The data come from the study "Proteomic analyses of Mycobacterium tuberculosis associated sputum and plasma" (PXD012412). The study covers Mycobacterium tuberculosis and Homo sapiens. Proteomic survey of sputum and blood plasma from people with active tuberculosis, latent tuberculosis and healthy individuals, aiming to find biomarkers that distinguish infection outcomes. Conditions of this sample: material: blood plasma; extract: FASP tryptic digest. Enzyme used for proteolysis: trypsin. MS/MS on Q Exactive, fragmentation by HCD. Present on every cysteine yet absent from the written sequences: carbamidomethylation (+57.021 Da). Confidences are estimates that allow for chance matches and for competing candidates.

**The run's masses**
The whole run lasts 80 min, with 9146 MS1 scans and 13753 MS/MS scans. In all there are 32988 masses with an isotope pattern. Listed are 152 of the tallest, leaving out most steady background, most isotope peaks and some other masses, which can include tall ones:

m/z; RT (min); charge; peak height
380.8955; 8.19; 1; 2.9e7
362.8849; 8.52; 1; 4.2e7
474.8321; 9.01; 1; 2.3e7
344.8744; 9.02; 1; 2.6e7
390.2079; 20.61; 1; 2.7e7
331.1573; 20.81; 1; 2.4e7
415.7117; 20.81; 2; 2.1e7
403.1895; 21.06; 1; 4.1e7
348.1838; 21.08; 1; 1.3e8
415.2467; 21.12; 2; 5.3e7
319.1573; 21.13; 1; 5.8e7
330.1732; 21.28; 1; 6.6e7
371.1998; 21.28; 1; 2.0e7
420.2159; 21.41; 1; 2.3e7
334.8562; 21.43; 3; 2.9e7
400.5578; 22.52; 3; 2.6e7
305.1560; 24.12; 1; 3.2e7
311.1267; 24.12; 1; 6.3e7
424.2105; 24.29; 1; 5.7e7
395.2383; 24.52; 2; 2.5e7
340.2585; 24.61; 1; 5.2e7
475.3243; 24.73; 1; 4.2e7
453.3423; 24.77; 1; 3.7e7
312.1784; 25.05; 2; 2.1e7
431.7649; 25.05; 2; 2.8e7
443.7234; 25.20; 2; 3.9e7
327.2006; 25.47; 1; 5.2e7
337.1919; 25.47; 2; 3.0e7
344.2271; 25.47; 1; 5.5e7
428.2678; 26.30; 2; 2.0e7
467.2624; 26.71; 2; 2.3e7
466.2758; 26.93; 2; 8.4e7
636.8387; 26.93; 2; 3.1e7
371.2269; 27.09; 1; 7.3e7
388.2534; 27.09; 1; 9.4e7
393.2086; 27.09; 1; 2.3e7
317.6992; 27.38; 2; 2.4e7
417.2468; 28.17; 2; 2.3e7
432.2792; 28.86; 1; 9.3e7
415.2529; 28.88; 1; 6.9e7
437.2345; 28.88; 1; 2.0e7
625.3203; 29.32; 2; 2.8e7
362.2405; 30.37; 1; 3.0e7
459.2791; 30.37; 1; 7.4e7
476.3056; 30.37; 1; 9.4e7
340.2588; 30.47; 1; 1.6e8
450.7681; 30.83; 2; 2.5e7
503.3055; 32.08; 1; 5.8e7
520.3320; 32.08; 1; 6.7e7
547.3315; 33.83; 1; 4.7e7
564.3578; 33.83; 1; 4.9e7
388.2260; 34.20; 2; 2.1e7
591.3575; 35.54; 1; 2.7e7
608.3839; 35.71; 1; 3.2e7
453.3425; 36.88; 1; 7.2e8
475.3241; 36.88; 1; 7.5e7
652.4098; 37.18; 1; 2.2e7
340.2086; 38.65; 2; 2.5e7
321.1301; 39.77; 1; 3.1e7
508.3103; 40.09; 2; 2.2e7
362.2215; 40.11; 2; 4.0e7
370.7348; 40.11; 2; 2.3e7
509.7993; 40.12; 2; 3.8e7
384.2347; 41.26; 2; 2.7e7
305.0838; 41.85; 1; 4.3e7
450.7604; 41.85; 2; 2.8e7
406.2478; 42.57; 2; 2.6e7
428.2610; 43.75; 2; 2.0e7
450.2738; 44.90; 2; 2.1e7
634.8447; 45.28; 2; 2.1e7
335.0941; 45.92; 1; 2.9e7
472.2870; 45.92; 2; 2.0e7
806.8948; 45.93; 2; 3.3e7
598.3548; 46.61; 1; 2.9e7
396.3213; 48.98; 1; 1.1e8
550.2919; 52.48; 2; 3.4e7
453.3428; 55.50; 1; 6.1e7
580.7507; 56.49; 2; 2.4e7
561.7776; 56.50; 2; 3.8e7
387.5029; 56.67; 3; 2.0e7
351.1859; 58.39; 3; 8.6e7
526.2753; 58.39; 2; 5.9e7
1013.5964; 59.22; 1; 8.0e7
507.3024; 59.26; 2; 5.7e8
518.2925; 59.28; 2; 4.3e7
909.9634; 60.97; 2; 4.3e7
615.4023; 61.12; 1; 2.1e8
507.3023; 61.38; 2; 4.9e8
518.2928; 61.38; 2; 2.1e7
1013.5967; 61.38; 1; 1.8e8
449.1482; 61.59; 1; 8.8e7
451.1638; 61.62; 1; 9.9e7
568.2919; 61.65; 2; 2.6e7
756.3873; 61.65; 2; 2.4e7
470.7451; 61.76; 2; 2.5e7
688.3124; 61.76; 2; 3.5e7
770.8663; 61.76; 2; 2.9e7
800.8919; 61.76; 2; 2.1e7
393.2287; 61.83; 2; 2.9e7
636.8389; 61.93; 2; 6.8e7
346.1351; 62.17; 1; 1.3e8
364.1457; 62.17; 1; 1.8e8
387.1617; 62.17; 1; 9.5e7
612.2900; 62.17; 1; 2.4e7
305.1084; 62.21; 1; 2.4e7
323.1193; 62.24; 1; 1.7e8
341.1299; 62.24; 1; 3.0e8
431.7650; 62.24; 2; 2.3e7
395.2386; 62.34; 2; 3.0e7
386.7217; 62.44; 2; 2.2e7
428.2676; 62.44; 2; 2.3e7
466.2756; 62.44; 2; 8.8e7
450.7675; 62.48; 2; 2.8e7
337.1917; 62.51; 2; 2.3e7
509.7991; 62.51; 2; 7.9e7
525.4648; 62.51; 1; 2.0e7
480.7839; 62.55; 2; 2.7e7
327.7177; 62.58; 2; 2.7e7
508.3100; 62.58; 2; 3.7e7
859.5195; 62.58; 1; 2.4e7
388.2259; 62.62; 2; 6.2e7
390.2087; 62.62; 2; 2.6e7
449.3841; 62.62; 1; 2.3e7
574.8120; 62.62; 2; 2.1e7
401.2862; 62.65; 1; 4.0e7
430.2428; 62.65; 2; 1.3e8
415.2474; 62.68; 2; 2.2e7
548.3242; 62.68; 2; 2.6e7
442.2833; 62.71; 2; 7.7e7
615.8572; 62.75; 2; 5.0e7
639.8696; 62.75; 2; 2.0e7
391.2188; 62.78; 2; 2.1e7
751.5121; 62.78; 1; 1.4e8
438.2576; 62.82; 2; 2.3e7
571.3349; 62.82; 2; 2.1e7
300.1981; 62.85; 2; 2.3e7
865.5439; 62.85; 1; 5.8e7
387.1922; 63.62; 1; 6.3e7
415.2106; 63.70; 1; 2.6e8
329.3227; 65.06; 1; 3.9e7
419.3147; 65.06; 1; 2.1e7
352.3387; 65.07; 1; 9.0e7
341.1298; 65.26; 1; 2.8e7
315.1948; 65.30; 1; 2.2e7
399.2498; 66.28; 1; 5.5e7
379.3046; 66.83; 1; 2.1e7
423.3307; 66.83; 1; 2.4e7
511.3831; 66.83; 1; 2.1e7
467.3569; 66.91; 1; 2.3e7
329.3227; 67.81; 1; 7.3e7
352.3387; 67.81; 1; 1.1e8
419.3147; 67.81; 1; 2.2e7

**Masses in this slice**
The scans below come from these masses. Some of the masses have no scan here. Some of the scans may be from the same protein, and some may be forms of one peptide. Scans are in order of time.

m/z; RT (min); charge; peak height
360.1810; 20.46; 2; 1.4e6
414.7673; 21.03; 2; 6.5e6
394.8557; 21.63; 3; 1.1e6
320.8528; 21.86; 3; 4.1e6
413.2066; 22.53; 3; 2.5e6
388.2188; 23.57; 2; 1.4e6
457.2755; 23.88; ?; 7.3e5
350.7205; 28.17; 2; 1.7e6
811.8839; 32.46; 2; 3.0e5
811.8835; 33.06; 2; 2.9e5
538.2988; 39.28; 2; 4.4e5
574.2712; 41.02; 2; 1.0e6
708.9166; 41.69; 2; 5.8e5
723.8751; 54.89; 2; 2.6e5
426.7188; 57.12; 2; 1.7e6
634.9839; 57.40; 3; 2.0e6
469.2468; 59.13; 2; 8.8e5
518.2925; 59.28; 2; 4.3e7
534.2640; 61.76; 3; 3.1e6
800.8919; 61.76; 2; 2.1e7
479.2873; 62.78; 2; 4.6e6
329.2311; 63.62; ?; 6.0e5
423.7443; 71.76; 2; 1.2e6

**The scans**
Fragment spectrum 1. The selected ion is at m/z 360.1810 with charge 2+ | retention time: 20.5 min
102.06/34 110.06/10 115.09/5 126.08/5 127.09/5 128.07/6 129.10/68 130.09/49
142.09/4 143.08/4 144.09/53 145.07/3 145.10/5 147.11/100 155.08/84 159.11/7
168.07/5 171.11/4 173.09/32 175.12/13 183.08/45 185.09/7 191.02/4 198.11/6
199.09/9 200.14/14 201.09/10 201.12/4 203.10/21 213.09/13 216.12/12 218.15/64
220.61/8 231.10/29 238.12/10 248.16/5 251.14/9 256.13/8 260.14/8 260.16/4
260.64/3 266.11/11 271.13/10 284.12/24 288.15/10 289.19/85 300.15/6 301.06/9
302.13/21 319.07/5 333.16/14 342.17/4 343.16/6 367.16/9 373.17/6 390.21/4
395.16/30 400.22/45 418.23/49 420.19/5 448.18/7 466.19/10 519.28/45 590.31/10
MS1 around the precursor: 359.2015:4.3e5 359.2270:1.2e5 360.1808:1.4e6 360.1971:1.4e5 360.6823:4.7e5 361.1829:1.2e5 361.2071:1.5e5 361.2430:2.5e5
Putative peptide: EATEAAK
Confidence: firm
Matched peaks: [(147.11, "y1"), (289.19, "y3"), (129.10, "y1-H2O"), (218.15, "y2"), (130.09, "y1-NH3"), (418.23, "y4"), (183.08, "b2-H2O"), (519.28, "y5"), (400.22, "y4-H2O"), (102.06, "a1"), (173.09, "a2"), (231.10, "internal TE"), (284.12, "b3-H2O"), (302.13, "b3"), (203.10, "internal TE-CO"), (200.14, "y2-H2O"), (213.09, "internal TE-H2O"), (201.09, "b2"), (590.31, "y6"), (251.14, "y5-H2O++"), (373.17, "internal ATEA"), (115.09, "internal AA-CO"), (201.12, "y2-NH3"), (143.08, "internal AA")]

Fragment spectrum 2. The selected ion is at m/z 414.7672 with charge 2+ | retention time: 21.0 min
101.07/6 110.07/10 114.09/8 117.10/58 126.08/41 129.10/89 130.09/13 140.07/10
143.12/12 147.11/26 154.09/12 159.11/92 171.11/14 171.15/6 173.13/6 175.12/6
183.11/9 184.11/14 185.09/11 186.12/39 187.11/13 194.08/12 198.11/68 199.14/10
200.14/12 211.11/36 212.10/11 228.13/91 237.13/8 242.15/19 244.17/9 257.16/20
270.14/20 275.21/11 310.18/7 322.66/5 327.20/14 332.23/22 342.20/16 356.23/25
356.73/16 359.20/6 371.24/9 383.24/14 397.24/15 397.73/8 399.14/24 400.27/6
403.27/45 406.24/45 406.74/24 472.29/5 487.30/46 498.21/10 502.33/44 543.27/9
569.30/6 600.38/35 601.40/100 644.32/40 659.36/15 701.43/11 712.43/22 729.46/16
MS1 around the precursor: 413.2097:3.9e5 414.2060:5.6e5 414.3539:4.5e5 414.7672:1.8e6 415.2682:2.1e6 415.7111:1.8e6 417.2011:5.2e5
Putative peptide: VQVVAGKK
Confidence: firm
Matched peaks: [(601.40, "y6"), (228.13, "b2"), (129.10, "y1-H2O"), (403.27, "y4"), (502.33, "y5"), (211.11, "b2-NH3"), (147.11, "y1"), (356.23, "internal VAGK"), (332.23, "y3"), (712.43, "y7-NH3"), (257.16, "internal AGK"), (729.46, "y7"), (327.20, "b3"), (130.09, "y1-NH3"), (200.14, "a2"), (275.21, "y2"), (310.18, "b3-NH3"), (101.07, "Imm-Q")]
Likely also present: QTISRPK [z=2] - y2 244.17, y3 400.27, y4 487.30, y5 600.38, y6 701.43

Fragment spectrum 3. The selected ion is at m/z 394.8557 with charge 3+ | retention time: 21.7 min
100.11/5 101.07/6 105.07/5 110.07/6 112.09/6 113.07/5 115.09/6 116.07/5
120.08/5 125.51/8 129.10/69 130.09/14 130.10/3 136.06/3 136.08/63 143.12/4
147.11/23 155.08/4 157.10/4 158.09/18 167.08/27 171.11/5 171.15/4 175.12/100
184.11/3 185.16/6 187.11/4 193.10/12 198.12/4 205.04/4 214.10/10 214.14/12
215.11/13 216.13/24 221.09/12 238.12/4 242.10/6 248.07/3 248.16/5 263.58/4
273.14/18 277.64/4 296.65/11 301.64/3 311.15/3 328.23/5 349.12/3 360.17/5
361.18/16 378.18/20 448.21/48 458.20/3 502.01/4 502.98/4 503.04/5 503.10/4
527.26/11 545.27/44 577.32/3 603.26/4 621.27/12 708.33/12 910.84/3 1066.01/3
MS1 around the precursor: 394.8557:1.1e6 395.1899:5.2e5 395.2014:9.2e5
Putative peptide: QMSKYPSGER
Confidence: firm
Matched peaks: [(175.12, "y1"), (136.08, "Imm-Y"), (448.21, "y4"), (545.27, "y5"), (216.13, "internal SK"), (273.14, "y5++"), (158.09, "y1-NH3"), (361.18, "y3"), (621.27, "b5-NH3"), (708.33, "y6"), (527.26, "y5-H2O"), (242.10, "b2-H2O"), (112.09, "Imm-R-NH3"), (101.07, "a1"), (198.12, "internal SK-H2O"), (238.12, "b4++")]

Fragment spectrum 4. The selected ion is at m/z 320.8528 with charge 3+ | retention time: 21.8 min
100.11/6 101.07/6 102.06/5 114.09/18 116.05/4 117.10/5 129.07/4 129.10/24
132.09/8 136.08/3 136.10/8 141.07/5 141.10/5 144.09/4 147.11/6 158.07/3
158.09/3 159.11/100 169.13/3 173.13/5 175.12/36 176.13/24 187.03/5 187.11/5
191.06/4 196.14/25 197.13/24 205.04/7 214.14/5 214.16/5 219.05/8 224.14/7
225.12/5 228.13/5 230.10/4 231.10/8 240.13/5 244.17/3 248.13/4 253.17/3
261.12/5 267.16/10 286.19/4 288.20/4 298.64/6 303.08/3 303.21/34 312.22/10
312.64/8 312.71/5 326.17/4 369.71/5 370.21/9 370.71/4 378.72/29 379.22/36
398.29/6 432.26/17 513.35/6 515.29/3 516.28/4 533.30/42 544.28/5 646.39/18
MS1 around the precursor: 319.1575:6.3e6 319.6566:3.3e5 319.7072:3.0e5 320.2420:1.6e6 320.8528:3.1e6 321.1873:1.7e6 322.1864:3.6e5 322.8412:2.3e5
Putative peptide: SVQLTEKR
Confidence: firm
Matched peaks: [(159.11, "a2"), (533.30, "y4"), (175.12, "y1"), (379.22, "y6-NH3++"), (303.21, "y2"), (378.72, "y6-H2O++"), (646.39, "y5"), (432.26, "y3"), (267.16, "y4++"), (101.07, "Imm-Q"), (187.11, "b2"), (228.13, "internal VQ"), (102.06, "Imm-E"), (286.19, "y2-NH3"), (516.28, "y4-NH3"), (515.29, "y4-H2O"), (158.09, "y1-NH3")]

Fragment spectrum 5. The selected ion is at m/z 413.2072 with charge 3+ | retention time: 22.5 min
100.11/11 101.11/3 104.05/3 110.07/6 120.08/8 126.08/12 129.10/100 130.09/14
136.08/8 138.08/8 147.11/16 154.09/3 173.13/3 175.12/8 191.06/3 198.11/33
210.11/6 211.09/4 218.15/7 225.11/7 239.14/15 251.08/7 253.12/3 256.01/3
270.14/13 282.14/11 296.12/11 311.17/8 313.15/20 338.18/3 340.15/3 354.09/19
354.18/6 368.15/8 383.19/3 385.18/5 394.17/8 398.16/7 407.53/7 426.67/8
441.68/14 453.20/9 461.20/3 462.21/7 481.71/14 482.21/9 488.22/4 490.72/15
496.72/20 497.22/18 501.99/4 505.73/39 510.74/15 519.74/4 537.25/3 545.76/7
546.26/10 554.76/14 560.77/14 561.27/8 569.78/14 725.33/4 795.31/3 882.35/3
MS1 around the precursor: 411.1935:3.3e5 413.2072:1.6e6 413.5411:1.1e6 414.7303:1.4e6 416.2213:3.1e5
Putative peptide: VKSPELQAEAK with a calcium ion in place of two protons (+37.947 Da); the site is not settled
Confidence: good
Matched peaks: [(129.10, "y1-H2O"), (505.73, "y9++"), (496.72, "y9-H2O++"), (497.22, "y9-NH3++"), (147.11, "y1"), (510.74, "b9++"), (569.78, "y10++"), (560.77, "y10-H2O++"), (130.09, "y1-NH3"), (546.26, "b10++"), (453.20, "y8-H2O++"), (561.27, "y10-NH3++"), (462.21, "y8++"), (407.53, "precursor-NH3+++"), (218.15, "y2"), (537.25, "b10-H2O++"), (101.11, "Imm-K")]

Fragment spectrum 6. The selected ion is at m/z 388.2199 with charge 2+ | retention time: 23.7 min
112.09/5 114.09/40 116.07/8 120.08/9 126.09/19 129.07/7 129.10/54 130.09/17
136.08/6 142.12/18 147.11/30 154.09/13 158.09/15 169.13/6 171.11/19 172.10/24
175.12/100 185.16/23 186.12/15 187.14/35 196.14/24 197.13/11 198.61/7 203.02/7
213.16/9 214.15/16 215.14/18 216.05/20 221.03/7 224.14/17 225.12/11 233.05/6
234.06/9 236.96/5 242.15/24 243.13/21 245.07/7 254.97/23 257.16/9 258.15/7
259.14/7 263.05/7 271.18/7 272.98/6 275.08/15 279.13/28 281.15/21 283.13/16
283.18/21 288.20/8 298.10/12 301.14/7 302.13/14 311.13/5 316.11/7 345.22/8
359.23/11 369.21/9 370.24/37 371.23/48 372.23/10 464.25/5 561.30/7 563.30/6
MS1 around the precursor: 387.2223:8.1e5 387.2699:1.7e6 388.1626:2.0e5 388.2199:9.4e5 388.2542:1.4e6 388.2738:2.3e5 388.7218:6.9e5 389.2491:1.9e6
Putative peptide: ITPGKPY
Confidence: tentative
Matched peaks: [(187.14, "a2"), (279.13, "y2"), (281.15, "y5++"), (215.14, "b2"), (197.13, "b2-H2O"), (369.21, "b4"), (561.30, "y5"), (136.08, "Imm-Y"), (464.25, "y4")]

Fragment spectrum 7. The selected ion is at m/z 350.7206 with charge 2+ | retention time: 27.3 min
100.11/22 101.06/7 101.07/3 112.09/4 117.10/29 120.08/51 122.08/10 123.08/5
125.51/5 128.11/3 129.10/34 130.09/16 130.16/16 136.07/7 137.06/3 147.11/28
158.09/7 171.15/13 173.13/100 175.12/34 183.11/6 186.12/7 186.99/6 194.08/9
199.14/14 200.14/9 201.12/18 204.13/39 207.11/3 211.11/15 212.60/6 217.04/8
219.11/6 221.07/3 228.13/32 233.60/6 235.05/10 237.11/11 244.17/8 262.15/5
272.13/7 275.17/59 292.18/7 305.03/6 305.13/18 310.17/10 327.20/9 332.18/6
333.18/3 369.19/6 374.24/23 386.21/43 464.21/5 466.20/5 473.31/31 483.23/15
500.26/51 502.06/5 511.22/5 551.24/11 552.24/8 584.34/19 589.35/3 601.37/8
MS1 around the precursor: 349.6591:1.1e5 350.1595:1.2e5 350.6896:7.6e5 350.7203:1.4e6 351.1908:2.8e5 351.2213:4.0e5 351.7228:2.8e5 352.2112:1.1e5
Relative to scan 2, the neutral mass is about 128.09 Da lighter. Shared peaks include scan 2's b2, b3 and y1. Shifted by that mass: that scan's y3 to 204.13 (y2 here), y4 to 275.17 (y3 here), y5 to 374.24 (y4 here), y6 to 473.31 (y5 here), y7 to 601.37 (y6 here).
Putative peptide: VQVVAGK
Confidence: firm
Matched peaks: [(275.17, "y3"), (204.13, "y2"), (129.10, "y1-H2O"), (228.13, "b2"), (473.31, "y5"), (147.11, "y1"), (374.24, "y4"), (584.34, "y6-NH3"), (130.09, "y1-NH3"), (211.11, "b2-NH3"), (310.17, "b3-NH3"), (200.14, "a2"), (327.20, "b3"), (601.37, "y6"), (186.12, "y2-H2O"), (101.07, "Imm-Q")]

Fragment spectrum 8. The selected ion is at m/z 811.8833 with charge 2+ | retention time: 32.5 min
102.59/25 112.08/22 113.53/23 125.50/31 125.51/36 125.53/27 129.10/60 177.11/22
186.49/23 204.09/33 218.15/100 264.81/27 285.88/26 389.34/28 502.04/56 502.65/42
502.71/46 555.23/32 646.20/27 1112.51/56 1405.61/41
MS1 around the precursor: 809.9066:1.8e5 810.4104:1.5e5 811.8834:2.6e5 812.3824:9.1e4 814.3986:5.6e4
Putative peptide: KSSMQTGAGLNQGENV as its M+2 isotope
Confidence: speculative
Not ruled out: KSSMQTGAGLNQGEN[Deamidated]V as its M+1 isotope - speculative; KSSMQTGAGLN[Deamidated]QGENV as its M+1 isotope - speculative
The 1 Da shift has two readings: isotope or deamidation.
Matched peaks for the first candidate: [(1405.61, "y14")]

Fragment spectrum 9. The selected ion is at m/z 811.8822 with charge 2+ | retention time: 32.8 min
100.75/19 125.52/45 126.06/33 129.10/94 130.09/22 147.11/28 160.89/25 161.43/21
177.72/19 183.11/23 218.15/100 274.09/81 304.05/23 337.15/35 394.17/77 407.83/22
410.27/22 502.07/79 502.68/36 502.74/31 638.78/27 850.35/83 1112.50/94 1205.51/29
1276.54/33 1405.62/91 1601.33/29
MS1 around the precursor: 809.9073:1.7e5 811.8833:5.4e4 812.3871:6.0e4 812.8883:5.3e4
Putative peptide: KSSMQTGAGLNQGEN[Deamidated]V as its M+1 isotope
Confidence: speculative
Not ruled out: KSSMQTGAGLN[Deamidated]QGENV as its M+1 isotope - speculative; KSSMQTGAGLNQGENV as its M+2 isotope - speculative
The 1 Da shift has two readings: isotope or deamidation.
Matched peaks for the first candidate: -

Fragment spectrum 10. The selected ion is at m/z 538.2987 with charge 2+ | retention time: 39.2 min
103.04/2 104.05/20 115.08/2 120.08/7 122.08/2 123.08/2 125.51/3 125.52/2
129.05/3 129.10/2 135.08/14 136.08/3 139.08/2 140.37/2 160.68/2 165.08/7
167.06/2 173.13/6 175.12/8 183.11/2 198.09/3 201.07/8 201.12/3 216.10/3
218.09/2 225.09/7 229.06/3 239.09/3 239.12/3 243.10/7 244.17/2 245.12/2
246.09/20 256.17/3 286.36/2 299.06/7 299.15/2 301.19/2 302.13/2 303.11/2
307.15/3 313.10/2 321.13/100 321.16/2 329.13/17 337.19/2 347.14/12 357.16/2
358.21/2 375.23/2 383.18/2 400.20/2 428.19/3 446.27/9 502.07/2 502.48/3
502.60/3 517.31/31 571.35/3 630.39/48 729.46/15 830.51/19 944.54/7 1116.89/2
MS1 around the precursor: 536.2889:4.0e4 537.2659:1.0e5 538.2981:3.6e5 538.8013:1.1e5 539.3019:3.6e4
Putative peptide: MNTVIAALSR
Confidence: firm
Matched peaks: [(630.39, "y6"), (517.31, "y5"), (246.09, "b2"), (104.05, "Imm-M"), (830.51, "y8"), (329.13, "b3-H2O"), (729.46, "y7"), (347.14, "b3"), (446.27, "y4"), (175.12, "y1"), (944.54, "y9"), (173.13, "internal TV-CO"), (428.19, "b4-H2O"), (229.06, "b2-NH3"), (216.10, "internal NT"), (256.17, "internal IAA"), (201.12, "internal TV"), (198.09, "internal NT-H2O"), (375.23, "y3"), (245.12, "y2-NH3"), (183.11, "internal TV-H2O"), (358.21, "y3-NH3"), (218.09, "a2")]

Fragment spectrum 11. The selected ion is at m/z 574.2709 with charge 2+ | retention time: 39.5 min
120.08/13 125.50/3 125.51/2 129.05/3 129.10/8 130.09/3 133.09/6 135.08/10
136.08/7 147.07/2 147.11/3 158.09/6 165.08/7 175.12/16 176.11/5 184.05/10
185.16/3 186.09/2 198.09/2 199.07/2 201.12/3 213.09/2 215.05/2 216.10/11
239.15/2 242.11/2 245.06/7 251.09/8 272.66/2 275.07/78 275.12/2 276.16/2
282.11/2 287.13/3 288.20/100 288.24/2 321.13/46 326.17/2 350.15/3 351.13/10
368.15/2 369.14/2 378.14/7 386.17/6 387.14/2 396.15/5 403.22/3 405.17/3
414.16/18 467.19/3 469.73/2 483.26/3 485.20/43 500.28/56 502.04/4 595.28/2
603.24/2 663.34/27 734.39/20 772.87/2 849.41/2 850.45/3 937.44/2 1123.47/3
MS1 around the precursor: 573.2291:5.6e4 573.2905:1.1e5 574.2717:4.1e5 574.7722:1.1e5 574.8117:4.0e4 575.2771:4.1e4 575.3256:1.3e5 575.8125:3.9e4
Putative peptide: [Gln->pyro-Glu]-QSTNAYPDLR
Confidence: firm
Matched peaks: [(288.20, "y2"), (500.28, "y4"), (485.20, "b5"), (663.34, "y5"), (734.39, "y6"), (414.16, "b4"), (175.12, "y1"), (216.10, "internal TN"), (136.08, "Imm-Y"), (386.17, "a4"), (158.09, "y1-NH3"), (396.15, "b4-H2O"), (467.19, "b5-H2O"), (483.26, "y4-NH3"), (287.13, "internal TNA"), (403.22, "y3"), (198.09, "internal TN-H2O"), (282.11, "b3-H2O"), (213.09, "internal PD"), (186.09, "internal NA"), (199.07, "b2"), (326.17, "internal PDL")]

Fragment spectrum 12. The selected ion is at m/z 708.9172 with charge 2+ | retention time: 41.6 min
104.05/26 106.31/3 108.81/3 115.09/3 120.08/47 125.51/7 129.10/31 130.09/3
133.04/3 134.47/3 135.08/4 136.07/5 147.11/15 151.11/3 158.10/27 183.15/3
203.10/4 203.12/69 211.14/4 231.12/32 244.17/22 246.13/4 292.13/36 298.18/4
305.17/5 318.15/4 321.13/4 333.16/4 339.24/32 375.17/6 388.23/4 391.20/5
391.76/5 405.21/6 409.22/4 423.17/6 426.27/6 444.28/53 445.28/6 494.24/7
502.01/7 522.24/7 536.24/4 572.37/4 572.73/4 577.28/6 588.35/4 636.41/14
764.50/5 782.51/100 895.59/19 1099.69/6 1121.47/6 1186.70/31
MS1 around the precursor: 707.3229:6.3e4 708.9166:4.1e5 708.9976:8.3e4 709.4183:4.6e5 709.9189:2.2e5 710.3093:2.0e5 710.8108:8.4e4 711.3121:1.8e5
Putative peptide: MVSGFIPLKPTVK
Confidence: firm
Matched peaks: [(782.51, "y7"), (203.12, "a2"), (444.28, "y4"), (120.08, "Imm-F"), (292.13, "internal SGF"), (339.24, "internal PLK"), (231.12, "b2"), (129.10, "y1-H2O"), (104.05, "Imm-M"), (147.11, "y1"), (636.41, "internal PLKPTV"), (494.24, "a5"), (522.24, "b5"), (375.17, "b4"), (426.27, "y4-H2O"), (1099.69, "y10"), (405.21, "internal SGFI"), (391.20, "internal VSGF"), (764.50, "y7-H2O"), (391.76, "y7++"), (572.37, "y5"), (211.14, "internal IP"), (318.15, "b3"), (130.09, "y1-NH3")]

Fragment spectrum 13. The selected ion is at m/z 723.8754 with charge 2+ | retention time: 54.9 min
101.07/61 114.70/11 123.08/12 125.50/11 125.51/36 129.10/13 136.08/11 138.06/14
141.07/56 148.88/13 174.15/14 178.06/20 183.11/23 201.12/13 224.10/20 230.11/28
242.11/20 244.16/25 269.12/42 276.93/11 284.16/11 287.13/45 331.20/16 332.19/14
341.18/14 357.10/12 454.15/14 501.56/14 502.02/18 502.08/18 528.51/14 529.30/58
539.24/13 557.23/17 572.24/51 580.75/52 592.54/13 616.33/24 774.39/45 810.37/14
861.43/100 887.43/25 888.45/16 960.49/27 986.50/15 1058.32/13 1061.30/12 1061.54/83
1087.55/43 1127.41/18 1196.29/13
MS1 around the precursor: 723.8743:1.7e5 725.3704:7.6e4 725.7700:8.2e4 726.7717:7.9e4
Putative peptide: IWTSNGKTEPSPK as its M+2 isotope
Confidence: speculative
Not ruled out: ASFGSGPAVEWIPK as its M+1 isotope - speculative
Another sequence also explains some of the peaks.
Matched peaks for the first candidate: [(244.16, "y2"), (331.20, "y3"), (888.45, "b8"), (129.10, "y1-H2O")]

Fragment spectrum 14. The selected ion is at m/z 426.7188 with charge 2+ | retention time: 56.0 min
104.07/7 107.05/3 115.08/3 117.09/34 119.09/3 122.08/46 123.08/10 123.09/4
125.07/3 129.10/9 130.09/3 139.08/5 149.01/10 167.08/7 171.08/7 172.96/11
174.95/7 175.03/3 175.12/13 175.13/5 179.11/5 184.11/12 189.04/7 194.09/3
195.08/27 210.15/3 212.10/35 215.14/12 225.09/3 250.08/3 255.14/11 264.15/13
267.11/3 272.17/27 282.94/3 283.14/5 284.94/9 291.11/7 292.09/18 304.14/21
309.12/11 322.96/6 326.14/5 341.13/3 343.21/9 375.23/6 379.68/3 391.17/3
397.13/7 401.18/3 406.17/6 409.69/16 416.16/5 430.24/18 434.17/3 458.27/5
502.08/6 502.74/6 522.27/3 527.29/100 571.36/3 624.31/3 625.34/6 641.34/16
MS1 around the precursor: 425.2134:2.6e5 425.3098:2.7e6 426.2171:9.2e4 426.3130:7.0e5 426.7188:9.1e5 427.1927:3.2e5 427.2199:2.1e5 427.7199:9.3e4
Putative peptide: NPNPSAPR
Confidence: firm
Matched peaks: [(527.29, "y5"), (212.10, "b2"), (195.08, "b2-NH3"), (272.17, "y2"), (430.24, "y4"), (641.34, "y6"), (175.12, "y1"), (264.15, "y5++"), (184.11, "a2"), (255.14, "y2-NH3"), (309.12, "b3-NH3"), (343.21, "y3"), (406.17, "b4-NH3"), (326.14, "b3"), (194.09, "b2-H2O"), (624.31, "y6-NH3")]

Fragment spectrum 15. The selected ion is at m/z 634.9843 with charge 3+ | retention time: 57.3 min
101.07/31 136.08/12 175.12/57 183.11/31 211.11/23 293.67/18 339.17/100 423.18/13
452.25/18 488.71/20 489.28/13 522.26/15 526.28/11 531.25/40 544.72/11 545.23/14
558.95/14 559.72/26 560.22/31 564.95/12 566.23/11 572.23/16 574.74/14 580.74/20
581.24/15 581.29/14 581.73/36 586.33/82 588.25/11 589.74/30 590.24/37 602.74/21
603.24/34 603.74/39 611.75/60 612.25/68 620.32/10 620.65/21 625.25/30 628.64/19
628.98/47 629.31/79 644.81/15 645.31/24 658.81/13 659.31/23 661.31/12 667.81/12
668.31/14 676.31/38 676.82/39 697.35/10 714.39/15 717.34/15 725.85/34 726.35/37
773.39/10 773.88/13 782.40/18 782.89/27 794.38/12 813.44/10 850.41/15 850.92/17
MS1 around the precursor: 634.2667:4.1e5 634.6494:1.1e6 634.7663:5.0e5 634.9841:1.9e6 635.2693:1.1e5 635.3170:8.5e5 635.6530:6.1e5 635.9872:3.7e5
Putative peptide: not identified

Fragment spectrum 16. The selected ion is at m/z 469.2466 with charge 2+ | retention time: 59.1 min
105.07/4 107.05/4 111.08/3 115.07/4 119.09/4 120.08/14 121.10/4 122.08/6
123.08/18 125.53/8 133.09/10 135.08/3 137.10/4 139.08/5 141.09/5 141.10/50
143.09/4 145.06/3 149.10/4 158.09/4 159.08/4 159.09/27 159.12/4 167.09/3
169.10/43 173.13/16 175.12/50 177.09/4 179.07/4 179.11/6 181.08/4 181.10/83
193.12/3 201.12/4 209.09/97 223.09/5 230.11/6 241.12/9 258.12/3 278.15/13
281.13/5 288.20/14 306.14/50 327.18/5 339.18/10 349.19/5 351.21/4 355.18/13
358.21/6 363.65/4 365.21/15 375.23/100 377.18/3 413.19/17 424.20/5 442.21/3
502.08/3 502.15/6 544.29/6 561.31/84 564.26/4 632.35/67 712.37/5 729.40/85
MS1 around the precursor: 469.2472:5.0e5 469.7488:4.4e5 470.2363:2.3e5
Putative peptide: [Gln->pyro-Glu]-QPPAWSIR
Confidence: firm
Matched peaks: [(375.23, "y3"), (209.09, "b2"), (729.40, "y6"), (561.31, "y4"), (181.10, "a2"), (632.35, "y5"), (306.14, "b3"), (141.10, "internal PA-CO"), (175.12, "y1"), (169.10, "internal PA"), (159.09, "Imm-W"), (173.13, "internal SI-CO"), (365.21, "y6++"), (288.20, "y2"), (278.15, "a3"), (355.18, "internal PAW"), (544.29, "y4-NH3"), (358.21, "y3-NH3"), (712.37, "y6-NH3"), (349.19, "a4"), (158.09, "y1-NH3"), (201.12, "internal SI"), (442.21, "internal PAWS"), (258.12, "internal AW"), (377.18, "b4")]

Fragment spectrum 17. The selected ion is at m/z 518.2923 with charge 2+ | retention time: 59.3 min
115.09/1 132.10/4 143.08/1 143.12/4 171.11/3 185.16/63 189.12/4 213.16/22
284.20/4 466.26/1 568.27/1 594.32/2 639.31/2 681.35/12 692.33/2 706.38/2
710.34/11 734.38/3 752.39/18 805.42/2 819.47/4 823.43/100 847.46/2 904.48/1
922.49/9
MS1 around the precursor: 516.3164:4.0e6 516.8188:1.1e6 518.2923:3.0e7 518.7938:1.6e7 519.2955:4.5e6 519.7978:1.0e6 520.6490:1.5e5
Putative peptide: QLLERGYR as its M+1 isotope
Confidence: tentative
Matched peaks: [(466.26, "b4-H2O")]

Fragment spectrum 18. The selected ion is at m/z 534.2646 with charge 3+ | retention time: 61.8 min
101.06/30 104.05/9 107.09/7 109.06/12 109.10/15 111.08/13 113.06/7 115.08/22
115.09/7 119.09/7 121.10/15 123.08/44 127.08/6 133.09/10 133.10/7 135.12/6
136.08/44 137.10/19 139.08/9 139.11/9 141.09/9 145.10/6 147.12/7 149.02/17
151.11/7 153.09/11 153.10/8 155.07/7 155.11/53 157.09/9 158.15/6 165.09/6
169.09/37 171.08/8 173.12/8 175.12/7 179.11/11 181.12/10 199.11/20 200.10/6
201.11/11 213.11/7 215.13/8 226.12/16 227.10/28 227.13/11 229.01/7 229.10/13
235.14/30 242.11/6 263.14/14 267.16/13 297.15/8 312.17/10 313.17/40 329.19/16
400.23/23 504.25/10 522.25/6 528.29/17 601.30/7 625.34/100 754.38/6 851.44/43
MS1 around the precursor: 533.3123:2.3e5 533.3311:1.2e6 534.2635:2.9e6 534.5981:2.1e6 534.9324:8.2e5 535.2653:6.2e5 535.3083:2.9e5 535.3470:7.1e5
Putative peptide: YVTSAPMPEPQAPGR
Confidence: firm
Matched peaks: [(625.34, "y6"), (136.08, "Imm-Y"), (851.44, "y8"), (313.17, "y6++"), (235.14, "a2"), (400.23, "y4"), (528.29, "y5"), (329.19, "y3"), (226.12, "internal APG"), (263.14, "b2"), (312.17, "y3-NH3"), (504.25, "b5-H2O"), (104.05, "Imm-M"), (297.15, "internal PQA"), (175.12, "y1"), (601.30, "b6-H2O"), (522.25, "b5"), (754.38, "y7")]

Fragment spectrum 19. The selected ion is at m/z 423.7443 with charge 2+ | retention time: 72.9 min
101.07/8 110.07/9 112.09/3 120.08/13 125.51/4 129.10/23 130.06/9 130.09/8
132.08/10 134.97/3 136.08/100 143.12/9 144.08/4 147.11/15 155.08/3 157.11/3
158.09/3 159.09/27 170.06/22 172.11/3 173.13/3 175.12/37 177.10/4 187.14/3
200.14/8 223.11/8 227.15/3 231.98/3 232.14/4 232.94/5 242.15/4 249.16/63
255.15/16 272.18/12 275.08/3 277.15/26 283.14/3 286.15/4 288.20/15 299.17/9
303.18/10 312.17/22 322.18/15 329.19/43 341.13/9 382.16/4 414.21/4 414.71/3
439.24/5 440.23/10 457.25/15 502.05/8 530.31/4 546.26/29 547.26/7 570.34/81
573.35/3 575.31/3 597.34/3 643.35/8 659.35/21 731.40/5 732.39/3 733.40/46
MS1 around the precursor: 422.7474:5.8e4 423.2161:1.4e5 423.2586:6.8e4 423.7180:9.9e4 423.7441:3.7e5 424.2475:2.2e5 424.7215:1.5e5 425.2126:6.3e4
Putative peptide: IYLQPGR
Confidence: firm
Matched peaks: [(136.08, "Imm-Y"), (570.34, "y5"), (249.16, "a2"), (733.40, "y6"), (329.19, "y3"), (175.12, "y1"), (277.15, "b2"), (312.17, "y3-NH3"), (457.25, "y4"), (440.23, "y4-NH3"), (101.07, "Imm-Q"), (439.24, "y4-H2O"), (242.15, "internal LQ"), (232.14, "y2"), (155.08, "internal PG"), (597.34, "b5-H2O"), (158.09, "y1-NH3"), (112.09, "Imm-R-NH3"), (283.14, "internal QPG"), (157.11, "y1-H2O")]

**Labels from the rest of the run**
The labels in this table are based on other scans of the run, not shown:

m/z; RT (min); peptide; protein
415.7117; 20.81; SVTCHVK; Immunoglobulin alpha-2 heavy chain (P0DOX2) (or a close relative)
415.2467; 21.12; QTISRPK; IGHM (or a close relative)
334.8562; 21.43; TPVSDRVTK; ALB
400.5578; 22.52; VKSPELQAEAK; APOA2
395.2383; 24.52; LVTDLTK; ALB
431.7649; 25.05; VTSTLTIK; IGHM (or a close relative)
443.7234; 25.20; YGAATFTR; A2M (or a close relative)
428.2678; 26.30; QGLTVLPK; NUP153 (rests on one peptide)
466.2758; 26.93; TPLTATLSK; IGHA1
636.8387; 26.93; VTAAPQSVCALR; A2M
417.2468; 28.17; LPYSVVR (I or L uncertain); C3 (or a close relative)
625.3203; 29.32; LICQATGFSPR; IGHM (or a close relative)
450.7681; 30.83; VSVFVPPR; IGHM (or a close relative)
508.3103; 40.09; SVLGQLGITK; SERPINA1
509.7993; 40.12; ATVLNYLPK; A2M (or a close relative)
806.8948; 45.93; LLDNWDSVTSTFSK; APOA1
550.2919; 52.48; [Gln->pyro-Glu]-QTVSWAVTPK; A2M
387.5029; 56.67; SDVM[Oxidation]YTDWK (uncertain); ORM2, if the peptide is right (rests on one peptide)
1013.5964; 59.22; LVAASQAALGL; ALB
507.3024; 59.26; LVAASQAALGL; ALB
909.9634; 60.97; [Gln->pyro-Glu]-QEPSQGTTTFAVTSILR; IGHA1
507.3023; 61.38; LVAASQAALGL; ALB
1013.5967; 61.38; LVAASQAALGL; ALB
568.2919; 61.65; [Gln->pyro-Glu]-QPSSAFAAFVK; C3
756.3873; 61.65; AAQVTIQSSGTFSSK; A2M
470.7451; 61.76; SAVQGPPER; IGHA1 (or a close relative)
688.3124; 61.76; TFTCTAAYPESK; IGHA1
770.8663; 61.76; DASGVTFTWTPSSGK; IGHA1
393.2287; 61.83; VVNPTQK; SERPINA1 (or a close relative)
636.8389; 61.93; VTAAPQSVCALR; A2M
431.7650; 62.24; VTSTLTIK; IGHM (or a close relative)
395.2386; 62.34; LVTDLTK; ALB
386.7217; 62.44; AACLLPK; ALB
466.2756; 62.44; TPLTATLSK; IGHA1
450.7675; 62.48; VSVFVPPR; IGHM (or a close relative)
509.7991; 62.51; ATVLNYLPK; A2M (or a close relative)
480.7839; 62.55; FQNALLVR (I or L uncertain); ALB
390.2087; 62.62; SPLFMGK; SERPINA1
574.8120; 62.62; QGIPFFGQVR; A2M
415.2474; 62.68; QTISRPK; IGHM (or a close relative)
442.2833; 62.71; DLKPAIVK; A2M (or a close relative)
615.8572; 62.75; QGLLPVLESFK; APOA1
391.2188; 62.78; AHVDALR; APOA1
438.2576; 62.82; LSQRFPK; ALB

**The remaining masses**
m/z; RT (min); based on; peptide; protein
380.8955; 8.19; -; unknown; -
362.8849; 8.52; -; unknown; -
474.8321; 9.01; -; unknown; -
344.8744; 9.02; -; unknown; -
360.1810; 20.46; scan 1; EATEAAK; AHSG
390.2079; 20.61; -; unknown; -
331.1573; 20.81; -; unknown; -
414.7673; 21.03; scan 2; VQVVAGKK; KNG1
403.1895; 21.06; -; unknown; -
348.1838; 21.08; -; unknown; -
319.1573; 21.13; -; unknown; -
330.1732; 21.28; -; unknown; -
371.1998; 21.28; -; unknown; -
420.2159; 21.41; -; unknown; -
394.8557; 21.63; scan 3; QMSKYPSGER; CFH (or a close relative)
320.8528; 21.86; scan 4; SVQLTEKR; C3
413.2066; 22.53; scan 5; VKSPELQAEAK and a calcium ion in place of two protons (+37.947 Da), position not fixed by the fragments; APOA2
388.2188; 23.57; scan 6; ITPGKPY (only a guess); C4B (or a close relative), if the peptide is right
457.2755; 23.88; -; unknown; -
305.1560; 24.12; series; likely a PEG-type polymer or detergent, in a series 44.026 Da apart in neutral mass; -
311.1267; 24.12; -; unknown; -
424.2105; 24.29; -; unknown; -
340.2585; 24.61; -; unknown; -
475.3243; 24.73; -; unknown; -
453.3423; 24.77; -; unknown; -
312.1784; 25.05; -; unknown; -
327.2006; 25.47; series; likely a PEG-type polymer or detergent, in a series 44.026 Da apart in neutral mass; -
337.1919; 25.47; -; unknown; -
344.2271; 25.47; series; likely a PEG-type polymer or detergent, in a series 44.026 Da apart in neutral mass; -
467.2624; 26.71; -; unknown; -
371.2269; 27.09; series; likely a PEG-type polymer or detergent, in a series 44.026 Da apart in neutral mass; -
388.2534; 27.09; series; likely a PEG-type polymer or detergent, in a series 44.026 Da apart in neutral mass; -
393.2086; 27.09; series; likely a PEG-type polymer or detergent, in a series 44.026 Da apart in neutral mass; -
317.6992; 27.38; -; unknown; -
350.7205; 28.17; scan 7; VQVVAGK; KNG1
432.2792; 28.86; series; likely a PEG-type polymer or detergent, in a series 44.026 Da apart in neutral mass; -
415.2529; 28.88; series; likely a PEG-type polymer or detergent, in a series 44.026 Da apart in neutral mass; -
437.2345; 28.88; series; likely a PEG-type polymer or detergent, in a series 44.026 Da apart in neutral mass; -
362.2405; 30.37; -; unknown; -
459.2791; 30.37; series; likely a PEG-type polymer or detergent, in a series 44.026 Da apart in neutral mass; -
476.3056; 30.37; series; likely a PEG-type polymer or detergent, in a series 44.026 Da apart in neutral mass; -
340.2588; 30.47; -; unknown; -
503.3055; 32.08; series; likely a PEG-type polymer or detergent, in a series 44.026 Da apart in neutral mass; -
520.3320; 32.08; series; likely a PEG-type polymer or detergent, in a series 44.026 Da apart in neutral mass; -
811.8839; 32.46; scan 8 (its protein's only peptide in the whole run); KSSMQTGAGLNQGENV as its M+2 isotope (only a guess); CCDC18, if the peptide is right (rests on one peptide)
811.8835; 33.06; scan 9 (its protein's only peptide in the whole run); KSSMQTGAGLNQGEN[Deamidated]V as its M+1 isotope (only a guess); CCDC18, if the peptide is right (rests on one peptide)
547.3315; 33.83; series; likely a PEG-type polymer or detergent, in a series 44.026 Da apart in neutral mass; -
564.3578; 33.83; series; likely a PEG-type polymer or detergent, in a series 44.026 Da apart in neutral mass; -
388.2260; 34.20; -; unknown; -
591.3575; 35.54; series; likely a PEG-type polymer or detergent, in a series 44.026 Da apart in neutral mass; -
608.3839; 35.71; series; likely a PEG-type polymer or detergent, in a series 44.026 Da apart in neutral mass; -
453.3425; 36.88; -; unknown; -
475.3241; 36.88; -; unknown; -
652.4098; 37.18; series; likely a PEG-type polymer or detergent, in a series 44.026 Da apart in neutral mass; -
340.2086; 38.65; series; likely a PEG-type polymer or detergent, in a series 44.026 Da apart in neutral mass; -
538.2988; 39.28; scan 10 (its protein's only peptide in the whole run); MNTVIAALSR; SERPINA6 (rests on one peptide)
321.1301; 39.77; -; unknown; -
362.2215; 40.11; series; likely a PEG-type polymer or detergent, in a series 44.026 Da apart in neutral mass; -
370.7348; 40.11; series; likely a PEG-type polymer or detergent, in a series 44.026 Da apart in neutral mass; -
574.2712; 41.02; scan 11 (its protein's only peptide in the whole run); [Gln->pyro-Glu]-QSTNAYPDLR; PROS1 (rests on one peptide)
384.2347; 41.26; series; likely a PEG-type polymer or detergent, in a series 44.026 Da apart in neutral mass; -
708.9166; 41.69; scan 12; MVSGFIPLKPTVK; A2M (or a close relative)
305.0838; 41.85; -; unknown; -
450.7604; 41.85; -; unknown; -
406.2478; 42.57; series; likely a PEG-type polymer or detergent, in a series 44.026 Da apart in neutral mass; -
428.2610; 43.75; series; likely a PEG-type polymer or detergent, in a series 44.026 Da apart in neutral mass; -
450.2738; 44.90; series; likely a PEG-type polymer or detergent, in a series 44.026 Da apart in neutral mass; -
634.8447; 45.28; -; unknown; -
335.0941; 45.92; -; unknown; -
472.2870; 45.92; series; likely a PEG-type polymer or detergent, in a series 44.026 Da apart in neutral mass; -
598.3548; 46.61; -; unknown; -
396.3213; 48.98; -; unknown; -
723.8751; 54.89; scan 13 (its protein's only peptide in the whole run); IWTSNGKTEPSPK as its M+2 isotope (only a guess); KDM1B, if the peptide is right (rests on one peptide)
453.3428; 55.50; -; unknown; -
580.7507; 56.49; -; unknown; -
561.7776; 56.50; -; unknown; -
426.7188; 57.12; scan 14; NPNPSAPR; SERPINF2
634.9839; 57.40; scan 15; unknown; -
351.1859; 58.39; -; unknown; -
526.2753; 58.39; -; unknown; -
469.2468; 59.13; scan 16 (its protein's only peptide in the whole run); [Gln->pyro-Glu]-QPPAWSIR; SELENOP (rests on one peptide)
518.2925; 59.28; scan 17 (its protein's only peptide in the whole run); QLLERGYR as its M+1 isotope (uncertain); PAPSS1, if the peptide is right (rests on one peptide)
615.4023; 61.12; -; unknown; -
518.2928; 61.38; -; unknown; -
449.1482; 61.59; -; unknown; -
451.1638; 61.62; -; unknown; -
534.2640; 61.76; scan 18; YVTSAPMPEPQAPGR; IGHM (or a close relative)
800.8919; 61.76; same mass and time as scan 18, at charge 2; YVTSAPMPEPQAPGR; IGHM (or a close relative)
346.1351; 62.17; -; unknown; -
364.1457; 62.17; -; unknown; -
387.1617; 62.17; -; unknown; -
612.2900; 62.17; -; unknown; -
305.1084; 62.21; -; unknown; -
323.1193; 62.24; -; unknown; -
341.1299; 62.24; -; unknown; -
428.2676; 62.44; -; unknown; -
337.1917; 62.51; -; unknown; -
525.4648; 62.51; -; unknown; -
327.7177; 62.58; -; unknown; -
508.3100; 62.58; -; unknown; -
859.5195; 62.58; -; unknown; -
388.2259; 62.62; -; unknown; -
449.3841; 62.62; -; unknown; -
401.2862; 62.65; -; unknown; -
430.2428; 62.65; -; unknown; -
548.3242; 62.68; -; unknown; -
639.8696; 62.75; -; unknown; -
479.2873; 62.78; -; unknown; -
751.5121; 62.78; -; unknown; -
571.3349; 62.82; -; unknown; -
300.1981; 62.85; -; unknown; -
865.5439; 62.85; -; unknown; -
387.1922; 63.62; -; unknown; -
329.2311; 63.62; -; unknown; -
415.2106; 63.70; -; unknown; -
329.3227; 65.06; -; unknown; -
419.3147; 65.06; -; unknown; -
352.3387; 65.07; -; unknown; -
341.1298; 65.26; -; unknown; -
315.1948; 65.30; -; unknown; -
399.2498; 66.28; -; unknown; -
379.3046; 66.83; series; likely a PEG-type polymer or detergent, in a series 44.026 Da apart in neutral mass; -
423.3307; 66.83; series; likely a PEG-type polymer or detergent, in a series 44.026 Da apart in neutral mass; -
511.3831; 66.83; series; likely a PEG-type polymer or detergent, in a series 44.026 Da apart in neutral mass; -
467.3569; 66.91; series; likely a PEG-type polymer or detergent, in a series 44.026 Da apart in neutral mass; -
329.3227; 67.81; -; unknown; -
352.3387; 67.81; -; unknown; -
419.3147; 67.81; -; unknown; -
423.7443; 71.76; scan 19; IYLQPGR; ITIH2

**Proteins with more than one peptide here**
- Scans 2 and 7: 2 peptides of Kininogen-1 (KNG1, P01042). These scans cover residues 309-316 of its 644 residues.